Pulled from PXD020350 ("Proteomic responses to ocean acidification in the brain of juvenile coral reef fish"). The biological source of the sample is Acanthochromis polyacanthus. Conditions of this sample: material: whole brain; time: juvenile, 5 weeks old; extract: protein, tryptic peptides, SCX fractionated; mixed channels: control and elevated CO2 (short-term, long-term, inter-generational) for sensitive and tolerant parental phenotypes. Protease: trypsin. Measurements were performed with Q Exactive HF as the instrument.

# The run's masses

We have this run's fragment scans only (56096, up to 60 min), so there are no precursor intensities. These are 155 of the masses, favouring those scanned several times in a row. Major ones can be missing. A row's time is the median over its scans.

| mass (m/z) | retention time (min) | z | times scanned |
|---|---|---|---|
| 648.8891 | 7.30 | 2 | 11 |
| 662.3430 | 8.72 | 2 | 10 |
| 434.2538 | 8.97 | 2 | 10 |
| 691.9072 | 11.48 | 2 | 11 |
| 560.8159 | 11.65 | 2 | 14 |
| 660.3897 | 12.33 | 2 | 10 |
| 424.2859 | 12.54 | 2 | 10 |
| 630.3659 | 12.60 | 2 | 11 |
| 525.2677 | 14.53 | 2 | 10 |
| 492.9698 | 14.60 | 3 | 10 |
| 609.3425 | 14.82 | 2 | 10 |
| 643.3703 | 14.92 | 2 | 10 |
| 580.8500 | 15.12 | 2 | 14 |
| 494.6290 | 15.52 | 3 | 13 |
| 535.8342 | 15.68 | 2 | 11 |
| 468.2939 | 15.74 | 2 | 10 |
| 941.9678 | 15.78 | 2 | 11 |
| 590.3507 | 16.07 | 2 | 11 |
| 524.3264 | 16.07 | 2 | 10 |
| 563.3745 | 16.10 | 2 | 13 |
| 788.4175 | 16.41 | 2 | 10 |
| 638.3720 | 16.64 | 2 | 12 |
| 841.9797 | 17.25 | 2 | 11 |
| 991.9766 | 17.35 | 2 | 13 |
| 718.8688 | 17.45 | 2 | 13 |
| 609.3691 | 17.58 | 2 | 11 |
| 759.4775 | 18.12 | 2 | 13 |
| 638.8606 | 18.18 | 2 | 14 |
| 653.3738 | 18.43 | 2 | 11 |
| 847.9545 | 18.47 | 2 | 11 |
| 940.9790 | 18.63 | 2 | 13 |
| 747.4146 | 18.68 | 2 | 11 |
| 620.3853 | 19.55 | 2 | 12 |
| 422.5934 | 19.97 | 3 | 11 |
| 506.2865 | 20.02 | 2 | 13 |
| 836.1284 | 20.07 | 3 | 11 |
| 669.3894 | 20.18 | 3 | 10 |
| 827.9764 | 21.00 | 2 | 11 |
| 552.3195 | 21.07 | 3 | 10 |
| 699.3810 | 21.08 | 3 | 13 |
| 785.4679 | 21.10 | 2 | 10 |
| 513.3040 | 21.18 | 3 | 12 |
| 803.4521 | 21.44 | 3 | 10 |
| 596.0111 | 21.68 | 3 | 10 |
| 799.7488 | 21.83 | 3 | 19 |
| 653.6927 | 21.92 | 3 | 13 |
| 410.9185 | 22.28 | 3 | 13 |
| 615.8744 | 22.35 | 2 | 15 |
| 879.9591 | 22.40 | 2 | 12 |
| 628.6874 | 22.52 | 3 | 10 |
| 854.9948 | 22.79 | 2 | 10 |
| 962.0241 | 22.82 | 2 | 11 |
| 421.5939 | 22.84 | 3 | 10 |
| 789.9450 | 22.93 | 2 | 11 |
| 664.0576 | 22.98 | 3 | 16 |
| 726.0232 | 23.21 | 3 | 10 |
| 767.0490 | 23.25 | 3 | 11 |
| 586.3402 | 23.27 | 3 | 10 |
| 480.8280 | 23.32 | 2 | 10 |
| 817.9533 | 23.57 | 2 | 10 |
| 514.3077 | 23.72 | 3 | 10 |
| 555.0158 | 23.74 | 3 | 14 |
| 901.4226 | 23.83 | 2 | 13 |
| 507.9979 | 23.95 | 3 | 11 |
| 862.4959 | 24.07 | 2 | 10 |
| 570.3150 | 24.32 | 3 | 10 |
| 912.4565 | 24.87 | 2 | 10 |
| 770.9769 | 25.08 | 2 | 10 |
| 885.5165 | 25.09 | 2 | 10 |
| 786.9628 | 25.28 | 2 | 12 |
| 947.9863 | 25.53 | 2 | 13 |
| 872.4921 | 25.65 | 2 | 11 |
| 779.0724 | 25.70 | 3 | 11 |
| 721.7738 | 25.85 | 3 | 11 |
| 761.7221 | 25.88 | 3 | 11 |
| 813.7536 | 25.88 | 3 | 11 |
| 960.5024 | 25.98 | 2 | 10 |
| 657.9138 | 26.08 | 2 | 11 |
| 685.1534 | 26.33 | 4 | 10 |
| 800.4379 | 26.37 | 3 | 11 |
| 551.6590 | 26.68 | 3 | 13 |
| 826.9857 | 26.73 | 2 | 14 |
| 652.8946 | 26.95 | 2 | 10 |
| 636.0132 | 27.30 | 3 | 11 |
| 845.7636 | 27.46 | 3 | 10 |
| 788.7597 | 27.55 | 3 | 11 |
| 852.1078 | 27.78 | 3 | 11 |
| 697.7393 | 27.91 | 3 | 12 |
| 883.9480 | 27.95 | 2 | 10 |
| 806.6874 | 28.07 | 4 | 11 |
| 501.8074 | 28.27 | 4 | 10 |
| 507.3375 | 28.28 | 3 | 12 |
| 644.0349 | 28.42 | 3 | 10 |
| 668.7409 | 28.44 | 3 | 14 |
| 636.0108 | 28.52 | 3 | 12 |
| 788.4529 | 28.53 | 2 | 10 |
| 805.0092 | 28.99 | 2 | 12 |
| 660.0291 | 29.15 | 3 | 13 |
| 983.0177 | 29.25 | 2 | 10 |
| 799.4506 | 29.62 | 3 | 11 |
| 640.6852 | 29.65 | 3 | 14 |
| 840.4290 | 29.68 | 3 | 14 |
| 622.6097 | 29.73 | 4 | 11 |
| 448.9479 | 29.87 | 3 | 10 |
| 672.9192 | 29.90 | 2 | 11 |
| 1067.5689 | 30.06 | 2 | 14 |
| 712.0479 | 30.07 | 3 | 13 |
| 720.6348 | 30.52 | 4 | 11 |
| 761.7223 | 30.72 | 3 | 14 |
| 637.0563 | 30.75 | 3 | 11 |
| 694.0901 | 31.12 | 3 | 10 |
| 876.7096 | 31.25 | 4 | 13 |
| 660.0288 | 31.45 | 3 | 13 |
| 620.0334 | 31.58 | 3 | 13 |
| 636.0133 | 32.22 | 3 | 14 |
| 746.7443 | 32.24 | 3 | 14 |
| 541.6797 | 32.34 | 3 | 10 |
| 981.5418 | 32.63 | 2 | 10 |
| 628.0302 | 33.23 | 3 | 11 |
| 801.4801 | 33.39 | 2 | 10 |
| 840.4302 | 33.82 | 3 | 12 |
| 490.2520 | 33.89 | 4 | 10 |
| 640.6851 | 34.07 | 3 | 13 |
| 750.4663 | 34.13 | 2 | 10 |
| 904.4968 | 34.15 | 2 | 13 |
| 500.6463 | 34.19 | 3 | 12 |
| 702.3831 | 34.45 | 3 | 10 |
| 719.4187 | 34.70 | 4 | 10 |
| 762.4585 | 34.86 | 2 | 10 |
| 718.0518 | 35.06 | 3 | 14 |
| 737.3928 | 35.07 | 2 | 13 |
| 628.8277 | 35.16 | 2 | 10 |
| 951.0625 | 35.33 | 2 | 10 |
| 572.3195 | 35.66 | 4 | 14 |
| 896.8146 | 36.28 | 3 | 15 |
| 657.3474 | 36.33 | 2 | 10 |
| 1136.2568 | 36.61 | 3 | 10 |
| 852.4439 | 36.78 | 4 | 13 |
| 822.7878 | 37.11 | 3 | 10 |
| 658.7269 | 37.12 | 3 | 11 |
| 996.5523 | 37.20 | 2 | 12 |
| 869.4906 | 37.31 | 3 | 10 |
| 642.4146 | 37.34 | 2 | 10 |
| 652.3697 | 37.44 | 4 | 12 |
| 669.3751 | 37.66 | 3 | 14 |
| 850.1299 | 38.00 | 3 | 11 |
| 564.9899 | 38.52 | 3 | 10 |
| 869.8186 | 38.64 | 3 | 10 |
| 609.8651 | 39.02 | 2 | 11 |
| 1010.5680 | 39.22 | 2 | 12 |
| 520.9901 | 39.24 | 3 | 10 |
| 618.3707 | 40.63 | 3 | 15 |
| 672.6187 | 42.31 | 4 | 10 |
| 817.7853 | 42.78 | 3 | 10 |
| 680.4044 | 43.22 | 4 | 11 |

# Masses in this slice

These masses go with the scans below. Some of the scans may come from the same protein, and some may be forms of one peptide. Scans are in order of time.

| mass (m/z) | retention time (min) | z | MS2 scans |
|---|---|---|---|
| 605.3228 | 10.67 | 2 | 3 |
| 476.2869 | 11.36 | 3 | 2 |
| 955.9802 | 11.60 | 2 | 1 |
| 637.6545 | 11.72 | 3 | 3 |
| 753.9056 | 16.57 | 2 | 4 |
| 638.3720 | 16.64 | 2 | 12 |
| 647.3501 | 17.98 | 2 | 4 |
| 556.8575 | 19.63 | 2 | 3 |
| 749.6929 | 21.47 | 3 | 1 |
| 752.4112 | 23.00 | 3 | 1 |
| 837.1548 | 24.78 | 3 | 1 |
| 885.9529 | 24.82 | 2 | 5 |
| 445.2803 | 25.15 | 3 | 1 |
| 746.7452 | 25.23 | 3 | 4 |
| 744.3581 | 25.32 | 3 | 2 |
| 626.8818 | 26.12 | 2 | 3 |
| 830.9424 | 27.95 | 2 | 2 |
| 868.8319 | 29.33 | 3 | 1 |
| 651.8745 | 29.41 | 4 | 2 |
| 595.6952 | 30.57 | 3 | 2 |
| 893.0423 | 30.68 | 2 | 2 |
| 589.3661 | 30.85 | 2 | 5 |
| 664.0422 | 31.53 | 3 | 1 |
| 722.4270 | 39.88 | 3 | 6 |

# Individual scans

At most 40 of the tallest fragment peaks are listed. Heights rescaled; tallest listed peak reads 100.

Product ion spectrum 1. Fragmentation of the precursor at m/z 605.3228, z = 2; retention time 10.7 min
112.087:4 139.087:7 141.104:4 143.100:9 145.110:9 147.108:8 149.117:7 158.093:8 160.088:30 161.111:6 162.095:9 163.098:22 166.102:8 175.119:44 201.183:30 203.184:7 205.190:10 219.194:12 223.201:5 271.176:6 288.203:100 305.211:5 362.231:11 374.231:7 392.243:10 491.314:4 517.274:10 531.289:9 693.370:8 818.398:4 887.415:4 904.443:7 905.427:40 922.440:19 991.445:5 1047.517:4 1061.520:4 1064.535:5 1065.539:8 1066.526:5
Peak identities:
y1 175.119
y2 288.203
y4 517.274
y7 818.398
b1 392.243
b2 491.314
b4 693.370
b6 922.440
y1-NH3 158.093
y2-NH3 271.176
b6-NH3 905.427
Imm-R-NH3 112.087
tag ion 305.211
Shortlist: {"(itraq8)-SVSDNDIR": 0.99}
From: Transitional endoplasmic reticulum ATPase (A0A3Q1EVW8)

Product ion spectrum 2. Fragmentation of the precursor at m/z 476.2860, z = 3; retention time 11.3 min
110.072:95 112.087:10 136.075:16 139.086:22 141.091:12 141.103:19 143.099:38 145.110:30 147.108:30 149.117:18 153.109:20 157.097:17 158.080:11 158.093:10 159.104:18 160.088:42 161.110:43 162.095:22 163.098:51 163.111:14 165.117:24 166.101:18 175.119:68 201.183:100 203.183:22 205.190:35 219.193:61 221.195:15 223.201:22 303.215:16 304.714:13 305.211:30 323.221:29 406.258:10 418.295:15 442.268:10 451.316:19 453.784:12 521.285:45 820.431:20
Peak identities:
y1 175.119
y5^2+ 453.784
b1 406.258
b2 521.285
b5 820.431
y1-NH3 158.093
Imm-R-NH3 112.087
tag ion 305.211
Shortlist: {"(itraq8)-TDLADK(itraq8)R": 0.90}
From: a variant or close relative of RAB6B, member RAS oncogene family b (A0A3Q1GF22)

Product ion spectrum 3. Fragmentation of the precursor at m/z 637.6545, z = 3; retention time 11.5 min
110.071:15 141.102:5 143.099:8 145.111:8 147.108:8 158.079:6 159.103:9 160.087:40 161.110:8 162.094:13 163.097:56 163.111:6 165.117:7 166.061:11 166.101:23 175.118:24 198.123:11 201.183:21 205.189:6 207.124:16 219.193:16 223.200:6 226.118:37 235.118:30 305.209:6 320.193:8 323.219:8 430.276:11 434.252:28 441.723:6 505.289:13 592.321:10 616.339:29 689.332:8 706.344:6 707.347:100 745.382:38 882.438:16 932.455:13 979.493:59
Peak identities:
y1 175.118
y4 430.276
y6 616.339
y7 745.382
y8 882.438
y8^2+ 441.723
y9 979.493
b1 434.252
b2 505.289
b3 592.321
b4 707.347
b6 932.455
b4-H2O 689.332
internal PQ-CO 198.123
internal PH-CO 207.124
internal PQ 226.118
internal PH 235.118
Imm-H 110.071
tag ion 305.209
Shortlist: {"(itraq8)-EASDPQPHEGEAALR": 0.99}
From: F-actin-capping protein subunit alpha (A0A3Q1EKT1)

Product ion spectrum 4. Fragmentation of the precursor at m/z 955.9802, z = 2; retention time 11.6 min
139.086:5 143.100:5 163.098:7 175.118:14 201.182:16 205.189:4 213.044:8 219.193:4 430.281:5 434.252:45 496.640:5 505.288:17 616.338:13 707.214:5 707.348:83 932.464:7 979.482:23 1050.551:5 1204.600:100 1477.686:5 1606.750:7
Same neutral mass as scan 3, at another charge and at about the same time. Recurring here: that scan's b1, b2, b4, b6, y1, y6 and y9.
Peak identities:
y1 175.118
y6 616.338
y9 979.482
y11 1204.600
y14 1477.686
b1 434.252
b2 505.288
b4 707.348
b6 932.464
Shortlist: {"(itraq8)-EASDPQPHEGEAALR": 0.99}
From: F-actin-capping protein subunit alpha (A0A3Q1EKT1)

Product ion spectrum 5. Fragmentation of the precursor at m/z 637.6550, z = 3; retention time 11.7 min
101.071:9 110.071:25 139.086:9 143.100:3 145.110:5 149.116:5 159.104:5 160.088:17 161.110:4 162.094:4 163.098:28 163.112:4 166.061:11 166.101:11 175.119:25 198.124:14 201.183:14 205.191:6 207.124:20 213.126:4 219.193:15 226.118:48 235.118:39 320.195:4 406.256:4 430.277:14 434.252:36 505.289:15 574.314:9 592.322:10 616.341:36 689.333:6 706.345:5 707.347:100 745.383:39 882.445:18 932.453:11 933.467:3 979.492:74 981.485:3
The same precursor as scan 3 and at about the same time. The peaks in common include that scan's b4, b6, y1, y4, y6, y7, y8 and y9.
Peak identities:
y1 175.119
y4 430.277
y6 616.341
y7 745.383
y8 882.445
y9 979.492
b1 434.252
b2 505.289
b3 592.322
b4 707.347
b6 932.453
b3-H2O 574.314
b4-H2O 689.333
a1 406.256
internal PQ-CO 198.124
internal PH-CO 207.124
internal PQ 226.118
internal PH 235.118
Imm-Q 101.071
Imm-H 110.071
Shortlist: {"(itraq8)-EASDPQPHEGEAALR": 0.99}
From: F-actin-capping protein subunit alpha (A0A3Q1EKT1)

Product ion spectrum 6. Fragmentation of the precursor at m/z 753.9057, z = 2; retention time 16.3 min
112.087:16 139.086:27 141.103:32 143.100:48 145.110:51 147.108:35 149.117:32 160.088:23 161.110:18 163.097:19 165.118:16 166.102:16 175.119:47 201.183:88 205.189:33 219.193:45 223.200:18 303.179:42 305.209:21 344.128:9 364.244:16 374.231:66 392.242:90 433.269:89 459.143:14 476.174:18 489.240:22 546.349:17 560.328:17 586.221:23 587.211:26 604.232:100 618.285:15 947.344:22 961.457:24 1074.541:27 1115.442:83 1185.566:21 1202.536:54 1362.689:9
Peak identities:
y1 175.119
y2 303.179
y4 489.240
y5 618.285
y8 961.457
y9 1074.541
b1 433.269
b2 546.349
Imm-R-NH3 112.087
Shortlist: {"(itraq8)-QITIEEGEQR": 0.99}
From: RAB6B, member RAS oncogene family b (A0A3Q1GF22)

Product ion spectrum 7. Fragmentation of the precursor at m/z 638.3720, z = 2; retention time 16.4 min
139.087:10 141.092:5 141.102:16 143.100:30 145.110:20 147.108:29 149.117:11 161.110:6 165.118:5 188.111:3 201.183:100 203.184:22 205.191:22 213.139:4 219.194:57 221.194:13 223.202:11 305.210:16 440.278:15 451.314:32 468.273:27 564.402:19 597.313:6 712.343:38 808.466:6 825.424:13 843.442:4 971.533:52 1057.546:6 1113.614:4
Peak identities: none made
Shortlist: unassigned

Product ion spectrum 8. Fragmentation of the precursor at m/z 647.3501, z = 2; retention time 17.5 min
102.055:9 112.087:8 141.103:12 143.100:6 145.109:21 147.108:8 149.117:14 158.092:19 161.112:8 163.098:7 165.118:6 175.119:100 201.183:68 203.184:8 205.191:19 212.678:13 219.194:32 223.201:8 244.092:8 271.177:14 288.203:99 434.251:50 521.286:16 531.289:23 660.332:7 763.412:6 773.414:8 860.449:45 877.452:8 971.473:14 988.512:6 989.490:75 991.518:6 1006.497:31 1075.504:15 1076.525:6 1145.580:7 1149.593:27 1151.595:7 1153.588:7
Peak identities:
y1 175.119
y2 288.203
y4 531.289
y5 660.332
y6 773.414
y7 860.449
b1 434.251
b2 521.286
b4 763.412
b5 877.452
b6 1006.497
y1-NH3 158.092
y2-NH3 271.177
internal EN 244.092
Imm-E 102.055
Imm-R-NH3 112.087
Shortlist: {"(itraq8)-ESIENEIR": 0.99}
From: Transitional endoplasmic reticulum ATPase (A0A3Q1EVW8)

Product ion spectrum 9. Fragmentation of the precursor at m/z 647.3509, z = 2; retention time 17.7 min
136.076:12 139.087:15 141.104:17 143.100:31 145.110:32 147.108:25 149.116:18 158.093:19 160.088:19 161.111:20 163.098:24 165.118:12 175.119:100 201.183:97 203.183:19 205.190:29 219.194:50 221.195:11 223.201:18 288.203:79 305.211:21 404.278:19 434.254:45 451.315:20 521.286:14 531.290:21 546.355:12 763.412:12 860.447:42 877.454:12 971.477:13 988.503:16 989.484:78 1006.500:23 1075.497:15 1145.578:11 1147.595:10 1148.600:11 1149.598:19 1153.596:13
The same precursor as scan 8 and at about the same time. Shared peaks include that scan's b2, b4, b5, b6, y1, y2, y4 and y7.
Peak identities:
y1 175.119
y2 288.203
y4 531.290
y7 860.447
b1 434.254
b2 521.286
b4 763.412
b5 877.454
b6 1006.500
y1-NH3 158.093
tag ion 305.211
Shortlist: {"(itraq8)-ESIENEIR": 0.99}
From: Transitional endoplasmic reticulum ATPase (A0A3Q1EVW8)

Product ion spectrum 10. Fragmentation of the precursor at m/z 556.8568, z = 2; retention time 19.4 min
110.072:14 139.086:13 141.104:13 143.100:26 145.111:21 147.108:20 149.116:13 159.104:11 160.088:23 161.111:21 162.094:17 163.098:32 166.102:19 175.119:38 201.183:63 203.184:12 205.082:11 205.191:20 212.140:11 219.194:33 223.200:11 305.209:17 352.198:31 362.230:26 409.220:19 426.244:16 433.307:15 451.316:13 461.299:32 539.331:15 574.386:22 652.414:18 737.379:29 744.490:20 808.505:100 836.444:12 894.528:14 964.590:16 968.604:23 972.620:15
Peak identities:
y1 175.119
y4 426.244
y5 539.331
y6 652.414
b1 362.230
b2 461.299
b3 574.386
b5 744.490
y3-NH3 352.198
y4-NH3 409.220
a2 433.307
tag ion 305.209
Shortlist: {"(itraq8)-GVILGPPR": 0.99}
From: Ubiquitin-conjugating enzyme E2 variant 1 (A0A3Q1EDK6)

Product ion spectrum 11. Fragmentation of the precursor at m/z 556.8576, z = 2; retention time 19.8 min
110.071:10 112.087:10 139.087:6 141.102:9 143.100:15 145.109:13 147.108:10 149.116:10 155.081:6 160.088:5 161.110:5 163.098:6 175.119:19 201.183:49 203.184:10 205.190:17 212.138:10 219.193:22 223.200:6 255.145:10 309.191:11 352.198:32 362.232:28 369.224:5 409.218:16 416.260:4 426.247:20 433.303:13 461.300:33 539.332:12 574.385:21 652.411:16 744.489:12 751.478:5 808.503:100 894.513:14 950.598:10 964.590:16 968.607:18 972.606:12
Same precursor as scan 10 and at about the same time. Shared peaks include that scan's b1, b2, b3, b5, y1, y4, y5 and y6.
Peak identities:
y1 175.119
y3 369.224
y4 426.247
y5 539.332
y6 652.411
y7 751.478
b1 362.232
b2 461.300
b3 574.385
b5 744.489
y2-NH3 255.145
y3-NH3 352.198
y4-NH3 409.218
a2 433.303
Imm-R-NH3 112.087
Shortlist: {"(itraq8)-GVILGPPR": 0.99}
From: Ubiquitin-conjugating enzyme E2 variant 1 (A0A3Q1EDK6)

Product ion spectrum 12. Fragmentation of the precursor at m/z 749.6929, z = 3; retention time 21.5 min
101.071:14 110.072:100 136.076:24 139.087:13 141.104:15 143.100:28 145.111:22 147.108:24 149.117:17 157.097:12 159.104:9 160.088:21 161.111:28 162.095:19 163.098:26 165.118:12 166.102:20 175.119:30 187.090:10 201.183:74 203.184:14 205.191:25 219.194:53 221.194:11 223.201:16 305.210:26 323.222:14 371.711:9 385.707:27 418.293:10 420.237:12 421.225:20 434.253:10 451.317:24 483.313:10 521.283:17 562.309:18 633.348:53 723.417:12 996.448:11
Peak identities:
y1 175.119
y4 521.283
b1 434.253
b3 562.309
b4 633.348
b5^2+ 385.707
b6^2+ 421.225
y8-CH4SO 996.448
Imm-Q 101.071
Imm-H 110.072
Imm-Y 136.076
tag ion 305.210
Shortlist: {"(itraq8)-EGAAHAFAQYNM(ox)DQFAR": 0.90}
From: F-actin-capping protein subunit alpha (A0A3Q1EKT1)

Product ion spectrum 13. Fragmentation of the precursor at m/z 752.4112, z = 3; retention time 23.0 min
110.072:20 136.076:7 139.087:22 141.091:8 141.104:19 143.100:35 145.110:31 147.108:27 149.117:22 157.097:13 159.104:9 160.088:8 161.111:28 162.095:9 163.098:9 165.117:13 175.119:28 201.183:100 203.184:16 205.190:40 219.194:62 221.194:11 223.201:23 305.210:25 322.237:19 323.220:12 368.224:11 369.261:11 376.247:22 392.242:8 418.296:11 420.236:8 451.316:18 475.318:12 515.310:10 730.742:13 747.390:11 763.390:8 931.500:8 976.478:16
Peak identities:
y1 175.119
y8 931.500
b1^2+ 369.261
b3^2+ 515.310
p-CH4SO^3+ 730.742
Imm-Y 136.076
tag ion 305.210
Shortlist: {"(itraq8)-K(itraq8)YEM(ox)FAQTLQQSR with an M+1 precursor": 0.40, "anything else": 0.60}
From: Transitional endoplasmic reticulum ATPase (A0A3Q1EVW8), if the peptide is right

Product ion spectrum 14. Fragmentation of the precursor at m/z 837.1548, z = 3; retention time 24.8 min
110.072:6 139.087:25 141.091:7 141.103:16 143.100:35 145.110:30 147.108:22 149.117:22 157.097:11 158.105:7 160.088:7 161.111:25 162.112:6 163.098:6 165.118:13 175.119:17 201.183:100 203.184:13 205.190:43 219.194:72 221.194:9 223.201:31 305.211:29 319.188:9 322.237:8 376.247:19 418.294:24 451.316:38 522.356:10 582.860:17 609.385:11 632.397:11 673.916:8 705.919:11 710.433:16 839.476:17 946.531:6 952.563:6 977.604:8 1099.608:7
Peak identities:
y1 451.316
y2 522.356
y3 609.385
y4 710.433
y5 839.476
y6 952.563
b1 376.247
b5^2+ 582.860
b6^2+ 632.397
b7^2+ 705.919
tag ion 305.211
Shortlist: {"(itraq8)-AK(itraq8)ELNVM(ox)FIETSAK(itraq8)": 0.99}
From: RAB6B, member RAS oncogene family b (A0A3Q1GF22)

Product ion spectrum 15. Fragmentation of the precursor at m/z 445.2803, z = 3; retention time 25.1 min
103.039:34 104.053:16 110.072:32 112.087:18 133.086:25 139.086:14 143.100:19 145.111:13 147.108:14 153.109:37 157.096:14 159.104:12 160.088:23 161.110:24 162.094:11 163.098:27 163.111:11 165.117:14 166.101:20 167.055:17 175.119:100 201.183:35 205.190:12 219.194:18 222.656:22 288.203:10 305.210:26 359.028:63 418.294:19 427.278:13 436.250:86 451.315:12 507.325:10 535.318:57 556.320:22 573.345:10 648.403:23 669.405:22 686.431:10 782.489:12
Peak identities:
y1 175.119
y3^2+ 222.656
y4 573.345
y5 686.431
b1 436.250
b2 535.318
b3 648.403
y3-NH3 427.278
y4-NH3 556.320
y5-NH3 669.405
y6-NH3 782.489
a2 507.325
Imm-M 104.053
Imm-R-NH3 112.087
tag ion 305.210
Shortlist: {"(itraq8)-MVLLELRR": 0.99}
From: Ubiquitin-conjugating enzyme E2 variant 1 (A0A3Q1EDK6)

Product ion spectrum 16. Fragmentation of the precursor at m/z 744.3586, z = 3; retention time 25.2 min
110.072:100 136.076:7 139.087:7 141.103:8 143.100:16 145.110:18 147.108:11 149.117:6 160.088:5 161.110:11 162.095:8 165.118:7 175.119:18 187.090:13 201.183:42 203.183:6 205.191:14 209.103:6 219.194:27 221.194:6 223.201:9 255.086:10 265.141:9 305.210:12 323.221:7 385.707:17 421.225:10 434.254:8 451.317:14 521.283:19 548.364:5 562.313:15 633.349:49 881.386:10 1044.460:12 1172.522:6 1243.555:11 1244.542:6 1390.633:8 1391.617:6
Compared with scan 12, the neutral mass is about 16.00 Da lighter. Shared peaks include that scan's b1, b3, b4, b5^2+, b6^2+, y1 and y4.
Peak identities:
y1 175.119
y4 521.283
y7 881.386
y8 1044.460
y9 1172.522
y10 1243.555
y11 1390.633
b1 434.254
b3 562.313
b4 633.349
b5^2+ 385.707
b6^2+ 421.225
internal AH 209.103
Imm-H 110.072
Imm-Y 136.076
tag ion 305.210
Shortlist: {"(itraq8)-EGAAHAFAQYNMDQFAR": 0.99}
From: F-actin-capping protein subunit alpha (A0A3Q1EKT1)

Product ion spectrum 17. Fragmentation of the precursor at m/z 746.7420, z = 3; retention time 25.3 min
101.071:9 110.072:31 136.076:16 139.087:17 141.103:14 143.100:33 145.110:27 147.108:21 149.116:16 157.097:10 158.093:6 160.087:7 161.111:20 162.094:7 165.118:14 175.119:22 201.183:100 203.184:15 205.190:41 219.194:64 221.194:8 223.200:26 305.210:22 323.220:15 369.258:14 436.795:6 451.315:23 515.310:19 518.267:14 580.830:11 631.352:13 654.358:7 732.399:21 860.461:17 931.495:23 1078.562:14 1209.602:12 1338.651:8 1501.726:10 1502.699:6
Peak identities:
y1 175.119
y4 518.267
y5 631.352
y6 732.399
y7 860.461
y8 931.495
y9 1078.562
y10 1209.602
y11 1338.651
y12 1501.726
b1^2+ 369.258
b3^2+ 515.310
b4^2+ 580.830
b5^2+ 654.358
y1-NH3 158.093
Imm-Q 101.071
Imm-Y 136.076
tag ion 305.210
Shortlist: {"(itraq8)-K(itraq8)YEMFAQTLQQSR": 0.99}
From: Transitional endoplasmic reticulum ATPase (A0A3Q1EVW8)

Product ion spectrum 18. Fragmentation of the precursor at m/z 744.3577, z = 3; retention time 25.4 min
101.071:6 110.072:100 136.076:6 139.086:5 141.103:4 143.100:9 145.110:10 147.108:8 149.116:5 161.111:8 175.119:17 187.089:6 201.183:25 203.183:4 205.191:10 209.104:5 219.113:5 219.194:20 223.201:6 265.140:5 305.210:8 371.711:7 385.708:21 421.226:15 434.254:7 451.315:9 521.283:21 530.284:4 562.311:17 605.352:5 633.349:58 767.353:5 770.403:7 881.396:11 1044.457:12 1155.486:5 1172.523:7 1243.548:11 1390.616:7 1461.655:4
The same precursor as scan 16 and at about the same time. Shared peaks include scan 16's b6^2+, y1, y4, y7, y8, y9, y10 and y11.
Peak identities:
y1 175.119
y4 521.283
y6 767.353
y7 881.396
y8 1044.457
y9 1172.523
y10 1243.548
y11 1390.616
y12 1461.655
b1 434.254
b3 562.311
b4 633.349
b5 770.403
b5^2+ 385.708
b6^2+ 421.226
b8^2+ 530.284
y9-NH3 1155.486
a4 605.352
internal AH 209.104
internal AF 219.113
Imm-Q 101.071
Imm-H 110.072
Imm-Y 136.076
tag ion 305.210
Shortlist: {"(itraq8)-EGAAHAFAQYNMDQFAR": 0.99}
From: F-actin-capping protein subunit alpha (A0A3Q1EKT1)

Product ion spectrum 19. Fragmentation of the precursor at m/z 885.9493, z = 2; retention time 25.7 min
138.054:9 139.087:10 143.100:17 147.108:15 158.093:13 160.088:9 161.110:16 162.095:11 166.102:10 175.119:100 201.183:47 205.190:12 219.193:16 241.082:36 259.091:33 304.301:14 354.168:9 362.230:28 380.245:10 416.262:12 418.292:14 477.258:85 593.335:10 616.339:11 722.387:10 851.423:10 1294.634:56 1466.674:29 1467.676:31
Peak identities: none made
Shortlist: not identified

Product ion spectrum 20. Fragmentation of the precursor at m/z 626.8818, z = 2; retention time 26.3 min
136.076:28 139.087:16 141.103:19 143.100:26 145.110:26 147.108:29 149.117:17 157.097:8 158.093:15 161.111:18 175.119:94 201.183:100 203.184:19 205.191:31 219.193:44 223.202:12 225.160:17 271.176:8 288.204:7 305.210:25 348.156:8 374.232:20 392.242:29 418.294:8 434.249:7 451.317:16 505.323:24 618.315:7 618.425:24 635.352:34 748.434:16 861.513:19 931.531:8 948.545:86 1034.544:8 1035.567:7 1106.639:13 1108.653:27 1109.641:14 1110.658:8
Peak identities:
y1 175.119
y2 288.204
y5 635.352
y6 748.434
y7 861.513
b1 392.242
b2 505.323
b3 618.425
y1-NH3 158.093
y2-NH3 271.176
y5-NH3 618.315
internal PSY 348.156
Imm-Y 136.076
tag ion 305.210
Shortlist: {"(itraq8)-SLIPSYIR": 0.99}
From: RAB6B, member RAS oncogene family b (A0A3Q1GF22)

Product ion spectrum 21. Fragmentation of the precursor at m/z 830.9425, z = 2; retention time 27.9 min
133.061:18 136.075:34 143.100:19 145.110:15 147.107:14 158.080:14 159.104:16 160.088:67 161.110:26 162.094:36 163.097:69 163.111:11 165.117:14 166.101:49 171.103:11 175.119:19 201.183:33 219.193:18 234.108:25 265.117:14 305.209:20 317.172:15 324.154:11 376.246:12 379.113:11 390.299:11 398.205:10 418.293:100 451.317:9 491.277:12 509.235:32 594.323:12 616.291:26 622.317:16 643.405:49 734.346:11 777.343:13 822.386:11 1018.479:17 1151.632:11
Peak identities:
y1 133.061
y2 234.108
y9 1018.479
b1 418.293
b3 643.405
b8 1151.632
a1 390.299
internal PPE 324.154
internal PPEGQ 509.235
internal PPEGQI 622.317
Imm-Y 136.075
tag ion 305.209
Shortlist: {"(itraq8)-LPQPPEGQIYTN": 0.90}
From: Ubiquitin-conjugating enzyme E2 variant 1 (A0A3Q1EDK6)

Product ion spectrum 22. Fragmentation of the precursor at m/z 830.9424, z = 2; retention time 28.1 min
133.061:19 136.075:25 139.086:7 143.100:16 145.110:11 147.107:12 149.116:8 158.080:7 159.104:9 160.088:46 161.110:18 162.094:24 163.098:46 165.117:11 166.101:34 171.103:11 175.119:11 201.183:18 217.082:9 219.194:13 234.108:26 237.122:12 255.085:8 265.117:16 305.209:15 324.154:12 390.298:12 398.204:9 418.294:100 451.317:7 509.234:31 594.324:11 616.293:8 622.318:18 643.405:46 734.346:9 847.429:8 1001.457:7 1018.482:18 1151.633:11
Same precursor as scan 21 and at about the same time. Recurring here: that scan's b1, b3, b8, y1, y2 and y9.
Peak identities:
y1 133.061
y2 234.108
y9 1018.482
b1 418.294
b3 643.405
b8 1151.633
y2-NH3 217.082
y9-NH3 1001.457
a1 390.298
internal PPE 324.154
internal PPEGQ 509.234
internal PPEGQI 622.318
Imm-Y 136.075
tag ion 305.209
Shortlist: {"(itraq8)-LPQPPEGQIYTN": 0.90}
From: Ubiquitin-conjugating enzyme E2 variant 1 (A0A3Q1EDK6)

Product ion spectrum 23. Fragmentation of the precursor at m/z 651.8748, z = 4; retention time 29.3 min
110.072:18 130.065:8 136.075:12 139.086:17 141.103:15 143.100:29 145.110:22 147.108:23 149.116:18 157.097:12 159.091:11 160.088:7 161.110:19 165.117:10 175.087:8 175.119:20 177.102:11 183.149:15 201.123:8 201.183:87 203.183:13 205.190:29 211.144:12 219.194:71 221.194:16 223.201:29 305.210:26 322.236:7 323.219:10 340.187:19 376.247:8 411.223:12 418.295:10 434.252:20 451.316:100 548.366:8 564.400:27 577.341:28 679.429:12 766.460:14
Peak identities:
y1 451.316
y2 564.400
y3 679.429
y4 766.460
b1 434.252
b4^2+ 577.341
internal PLE 340.187
internal PLEA 411.223
Imm-W 159.091
tag ion 305.210
Shortlist: {"(itraq8)-ETWK(itraq8)PLEAAGFSDLK(itraq8)": 0.90}
From: Thiol methyltransferase 1A (A0A3Q1FMX8)

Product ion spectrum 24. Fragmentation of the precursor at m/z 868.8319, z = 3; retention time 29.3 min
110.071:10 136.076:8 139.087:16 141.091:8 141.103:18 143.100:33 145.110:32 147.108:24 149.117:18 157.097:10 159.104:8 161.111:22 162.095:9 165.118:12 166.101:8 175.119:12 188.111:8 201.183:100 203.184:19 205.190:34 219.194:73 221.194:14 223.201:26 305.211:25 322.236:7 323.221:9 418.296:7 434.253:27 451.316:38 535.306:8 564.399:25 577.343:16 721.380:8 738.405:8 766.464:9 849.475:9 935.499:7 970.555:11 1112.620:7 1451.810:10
Same neutral mass as scan 23, in a different charge state and at about the same time. The peaks in common include that scan's b1, b4^2+, y1, y2 and y4.
Peak identities:
y1 451.316
y2 564.399
y4 766.464
y6 970.555
y8 1112.620
y11 1451.810
b1 434.253
b2 535.306
b3 721.380
b4^2+ 577.343
tag ion 305.211
Shortlist: {"(itraq8)-ETWK(itraq8)PLEAAGFSDLK(itraq8)": 0.99}
From: Thiol methyltransferase 1A (A0A3Q1FMX8)

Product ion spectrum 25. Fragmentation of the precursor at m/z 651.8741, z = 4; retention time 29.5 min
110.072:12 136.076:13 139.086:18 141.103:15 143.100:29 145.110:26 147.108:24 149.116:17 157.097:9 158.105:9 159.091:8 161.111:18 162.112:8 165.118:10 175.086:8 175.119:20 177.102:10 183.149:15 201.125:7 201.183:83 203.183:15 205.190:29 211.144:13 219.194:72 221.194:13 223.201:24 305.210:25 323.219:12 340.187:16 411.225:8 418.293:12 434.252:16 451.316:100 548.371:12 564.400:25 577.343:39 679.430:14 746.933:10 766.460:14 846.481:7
Same precursor as scan 23 and at about the same time. The peaks in common include that scan's b1, b4^2+, y1, y2, y3 and y4.
Peak identities:
y1 451.316
y2 564.400
y3 679.430
y4 766.460
b1 434.252
b4^2+ 577.343
b7^2+ 746.933
b10^2+ 846.481
internal PLE 340.187
internal PLEA 411.225
Imm-W 159.091
tag ion 305.210
Shortlist: {"(itraq8)-ETWK(itraq8)PLEAAGFSDLK(itraq8)": 0.99}
From: Thiol methyltransferase 1A (A0A3Q1FMX8)

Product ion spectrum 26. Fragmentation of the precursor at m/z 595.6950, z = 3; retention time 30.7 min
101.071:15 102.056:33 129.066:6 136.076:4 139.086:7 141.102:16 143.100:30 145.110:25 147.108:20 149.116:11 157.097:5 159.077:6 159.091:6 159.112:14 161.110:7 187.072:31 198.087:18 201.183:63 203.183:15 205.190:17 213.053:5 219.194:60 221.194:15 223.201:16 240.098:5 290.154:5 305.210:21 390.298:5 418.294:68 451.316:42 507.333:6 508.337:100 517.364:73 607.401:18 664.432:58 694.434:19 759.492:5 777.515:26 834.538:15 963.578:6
Peak identities:
y1 451.316
y2 508.337
y3 607.401
y4 694.434
b1 418.294
b2 517.364
b3 664.432
b4 777.515
b5 834.538
b6 963.578
a1 390.298
internal VG 157.097
internal GE-CO 159.077
internal GE 187.072
Imm-Q 101.071
Imm-E 102.056
tag ion 305.210
Shortlist: {"(itraq8)-LVFLGEQSVGK(itraq8)": 0.99}
From: RAB6B, member RAS oncogene family b (A0A3Q1GF22)

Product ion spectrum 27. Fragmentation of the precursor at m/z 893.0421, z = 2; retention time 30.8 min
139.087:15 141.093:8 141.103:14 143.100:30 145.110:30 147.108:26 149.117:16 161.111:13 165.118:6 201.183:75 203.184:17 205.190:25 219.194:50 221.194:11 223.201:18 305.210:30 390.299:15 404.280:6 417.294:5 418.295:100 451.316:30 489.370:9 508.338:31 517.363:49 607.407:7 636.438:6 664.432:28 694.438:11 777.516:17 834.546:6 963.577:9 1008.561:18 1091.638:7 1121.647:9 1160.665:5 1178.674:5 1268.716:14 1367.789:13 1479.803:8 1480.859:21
The same neutral mass as scan 26, at another charge and at about the same time. Recurring here: that scan's b3, b4, b5, b6, y1, y2, y3 and y4.
Peak identities:
y1 451.316
y2 508.338
y3 607.407
y4 694.438
y7 1008.561
y8 1121.647
y9 1268.716
y10 1367.789
b1 418.295
b2 517.363
b3 664.432
b4 777.516
b5 834.546
b6 963.577
b7 1091.638
b8 1178.674
b8-H2O 1160.665
a1 390.299
a2 489.370
a3 636.438
tag ion 305.210
Shortlist: {"(itraq8)-LVFLGEQSVGK(itraq8)": 0.99}
From: RAB6B, member RAS oncogene family b (A0A3Q1GF22)

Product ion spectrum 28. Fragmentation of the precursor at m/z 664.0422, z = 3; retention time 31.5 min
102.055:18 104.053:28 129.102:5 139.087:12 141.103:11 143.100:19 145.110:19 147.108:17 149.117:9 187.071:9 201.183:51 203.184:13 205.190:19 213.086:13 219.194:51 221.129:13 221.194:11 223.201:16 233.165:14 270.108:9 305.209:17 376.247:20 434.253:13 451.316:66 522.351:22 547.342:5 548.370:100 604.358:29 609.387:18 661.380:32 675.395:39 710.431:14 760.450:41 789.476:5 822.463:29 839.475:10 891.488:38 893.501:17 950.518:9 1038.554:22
Against scan 14, the neutral mass is about 519.34 Da lighter. The peaks in common include that scan's y1, y2, y3, y4 and y5.
Peak identities:
y1 451.316
y2 522.351
y3 609.387
y4 710.431
y5 839.475
b1 434.253
b2 547.342
b3 661.380
b4 760.450
b5 891.488
b6 1038.554
Imm-E 102.055
Imm-M 104.053
tag ion 305.209
Shortlist: {"(itraq8)-ELNVMFIETSAK(itraq8)": 0.99}
From: RAB6B, member RAS oncogene family b (A0A3Q1GF22)
Likely interfering peptide: (itraq8)-ALDAFAGETFDPK(itraq8), charge 3, m/z 664.03; its peaks: y2 548.370, b3 604.358, b4 675.395, b5 822.463, b6 893.501, b7 950.518

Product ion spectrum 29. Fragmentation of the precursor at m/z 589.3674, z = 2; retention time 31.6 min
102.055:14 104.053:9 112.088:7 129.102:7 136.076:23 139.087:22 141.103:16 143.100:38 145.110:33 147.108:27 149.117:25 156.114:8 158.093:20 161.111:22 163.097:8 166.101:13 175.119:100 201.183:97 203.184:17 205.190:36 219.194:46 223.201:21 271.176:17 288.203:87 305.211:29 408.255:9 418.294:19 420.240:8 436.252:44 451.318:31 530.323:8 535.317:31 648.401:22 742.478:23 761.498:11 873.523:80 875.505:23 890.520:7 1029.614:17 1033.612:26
Against scan 15, this peptide measures about 156.10 Da lighter. The peaks in common include scan 15's b1, b2, b3 and y1. Shifted by that mass: that scan's y5 to 530.323 (y4 here).
Peak identities:
y1 175.119
y2 288.203
y4 530.323
y6 742.478
b1 436.252
b2 535.317
b3 648.401
b4 761.498
b5 890.520
y1-NH3 158.093
y2-NH3 271.176
a1 408.255
Imm-E 102.055
Imm-M 104.053
Imm-R-NH3 112.088
tag ion 305.211
Shortlist: {"(itraq8)-MVLLELR": 0.99}
From: Ubiquitin-conjugating enzyme E2 variant 1 (A0A3Q1EDK6)

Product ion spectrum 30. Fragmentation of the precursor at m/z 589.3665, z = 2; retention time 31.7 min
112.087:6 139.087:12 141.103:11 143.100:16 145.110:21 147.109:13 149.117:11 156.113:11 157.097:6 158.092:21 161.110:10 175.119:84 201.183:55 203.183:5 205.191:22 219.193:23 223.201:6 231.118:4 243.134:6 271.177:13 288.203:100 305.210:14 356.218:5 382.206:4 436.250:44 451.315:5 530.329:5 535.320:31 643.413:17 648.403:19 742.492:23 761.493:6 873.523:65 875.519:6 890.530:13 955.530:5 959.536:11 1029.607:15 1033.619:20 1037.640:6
The same precursor as scan 29 and at about the same time. Shared peaks include that scan's b1, b2, b3, b4, b5, y1, y2 and y4.
Peak identities:
y1 175.119
y2 288.203
y4 530.329
y5 643.413
b1 436.250
b2 535.320
b3 648.403
b4 761.493
b5 890.530
y1-NH3 158.092
y2-NH3 271.177
internal LE 243.134
internal LLE 356.218
Imm-R-NH3 112.087
tag ion 305.210
Shortlist: {"(itraq8)-MVLLELR": 0.99}
From: Ubiquitin-conjugating enzyme E2 variant 1 (A0A3Q1EDK6)

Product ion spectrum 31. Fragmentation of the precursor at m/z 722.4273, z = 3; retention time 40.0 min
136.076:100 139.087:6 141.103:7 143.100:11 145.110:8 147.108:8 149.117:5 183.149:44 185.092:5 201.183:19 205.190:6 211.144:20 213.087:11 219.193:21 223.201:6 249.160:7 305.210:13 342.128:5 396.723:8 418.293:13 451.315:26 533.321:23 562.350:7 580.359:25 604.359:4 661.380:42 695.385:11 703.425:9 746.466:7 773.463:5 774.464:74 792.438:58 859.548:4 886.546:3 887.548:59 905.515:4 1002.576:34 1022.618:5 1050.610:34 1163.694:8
Peak identities:
y1 451.315
y2 580.359
y3 695.385
y4 792.438
y4^2+ 396.723
y5 905.515
y6 1002.576
b1 418.293
b2 533.321
b3 661.380
b4 774.464
b5 887.548
b6 1050.610
b7 1163.694
y2-H2O 562.350
a4 746.466
a5 859.548
a6 1022.618
internal IP-CO 183.149
internal PD-CO 185.092
internal IP 211.144
internal PD 213.087
internal PDE 342.128
Imm-Y 136.076
tag ion 305.210
Shortlist: {"(itraq8)-LDQLIYIPLPDEK(itraq8)": 0.99}
From: Transitional endoplasmic reticulum ATPase (A0A3Q1EVW8)

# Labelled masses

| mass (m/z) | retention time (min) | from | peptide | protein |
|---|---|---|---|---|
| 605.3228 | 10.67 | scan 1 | (itraq8)-SVSDNDIR | Transitional endoplasmic reticulum ATPase (A0A3Q1EVW8) |
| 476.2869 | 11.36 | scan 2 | (itraq8)-TDLADK(itraq8)R | a variant or close relative of RAB6B, member RAS oncogene family b (A0A3Q1GF22) |
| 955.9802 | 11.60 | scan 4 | (itraq8)-EASDPQPHEGEAALR | F-actin-capping protein subunit alpha (A0A3Q1EKT1) |
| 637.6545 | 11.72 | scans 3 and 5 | (itraq8)-EASDPQPHEGEAALR | F-actin-capping protein subunit alpha (A0A3Q1EKT1) |
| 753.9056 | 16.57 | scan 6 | (itraq8)-QITIEEGEQR | RAB6B, member RAS oncogene family b (A0A3Q1GF22) |
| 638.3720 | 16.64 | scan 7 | unlabelled | - |
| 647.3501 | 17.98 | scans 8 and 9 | (itraq8)-ESIENEIR | Transitional endoplasmic reticulum ATPase (A0A3Q1EVW8) |
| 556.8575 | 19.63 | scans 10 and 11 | (itraq8)-GVILGPPR | Ubiquitin-conjugating enzyme E2 variant 1 (A0A3Q1EDK6) |
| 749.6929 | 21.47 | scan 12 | (itraq8)-EGAAHAFAQYNM(ox)DQFAR | F-actin-capping protein subunit alpha (A0A3Q1EKT1) |
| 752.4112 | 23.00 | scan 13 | (itraq8)-K(itraq8)YEM(ox)FAQTLQQSR with an M+1 precursor (only a guess) | Transitional endoplasmic reticulum ATPase (A0A3Q1EVW8), if the peptide is right |
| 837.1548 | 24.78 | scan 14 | (itraq8)-AK(itraq8)ELNVM(ox)FIETSAK(itraq8) | RAB6B, member RAS oncogene family b (A0A3Q1GF22) |
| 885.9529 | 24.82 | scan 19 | unlabelled | - |
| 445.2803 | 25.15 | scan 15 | (itraq8)-MVLLELRR | Ubiquitin-conjugating enzyme E2 variant 1 (A0A3Q1EDK6) |
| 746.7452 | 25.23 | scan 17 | (itraq8)-K(itraq8)YEMFAQTLQQSR | Transitional endoplasmic reticulum ATPase (A0A3Q1EVW8) |
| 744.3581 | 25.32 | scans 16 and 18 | (itraq8)-EGAAHAFAQYNMDQFAR | F-actin-capping protein subunit alpha (A0A3Q1EKT1) |
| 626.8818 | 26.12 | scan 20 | (itraq8)-SLIPSYIR | RAB6B, member RAS oncogene family b (A0A3Q1GF22) |
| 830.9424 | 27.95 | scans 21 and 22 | (itraq8)-LPQPPEGQIYTN | Ubiquitin-conjugating enzyme E2 variant 1 (A0A3Q1EDK6) |
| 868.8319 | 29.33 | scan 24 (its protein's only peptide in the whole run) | (itraq8)-ETWK(itraq8)PLEAAGFSDLK(itraq8) | Thiol methyltransferase 1A (A0A3Q1FMX8) (rests on one peptide) |
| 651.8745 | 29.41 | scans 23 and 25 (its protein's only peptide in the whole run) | (itraq8)-ETWK(itraq8)PLEAAGFSDLK(itraq8) | Thiol methyltransferase 1A (A0A3Q1FMX8) (rests on one peptide) |
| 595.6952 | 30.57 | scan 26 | (itraq8)-LVFLGEQSVGK(itraq8) | RAB6B, member RAS oncogene family b (A0A3Q1GF22) |
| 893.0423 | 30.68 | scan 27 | (itraq8)-LVFLGEQSVGK(itraq8) | RAB6B, member RAS oncogene family b (A0A3Q1GF22) |
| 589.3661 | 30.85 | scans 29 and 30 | (itraq8)-MVLLELR | Ubiquitin-conjugating enzyme E2 variant 1 (A0A3Q1EDK6) |
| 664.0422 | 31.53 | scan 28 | (itraq8)-ELNVMFIETSAK(itraq8) | RAB6B, member RAS oncogene family b (A0A3Q1GF22) |
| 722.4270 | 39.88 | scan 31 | (itraq8)-LDQLIYIPLPDEK(itraq8) | Transitional endoplasmic reticulum ATPase (A0A3Q1EVW8) |

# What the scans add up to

- Scans 1, 8, 9, 17 and 31: 4 peptides of Transitional endoplasmic reticulum ATPase (A0A3Q1EVW8). These scans cover residues 639-651, 701-708 and 746-766 of its 806 residues. Scan 13 may belong here too.
- Scans 2, 6, 14, 20, 26, 27 and 28: 6 peptides of RAB6B, member RAS oncogene family b (A0A3Q1GF22) or of its close relatives.
- Scans 3, 4, 5, 12, 16 and 18: 2 peptides of F-actin-capping protein subunit alpha (A0A3Q1EKT1). These scans cover residues 47-63 and 103-117 of its 285 residues.
- Scans 10, 11, 15, 21, 22, 29 and 30: 4 peptides of Ubiquitin-conjugating enzyme E2 variant 1 (A0A3Q1EDK6). These scans cover residues 66-73, 135-142 and 152-163 of its 163 residues.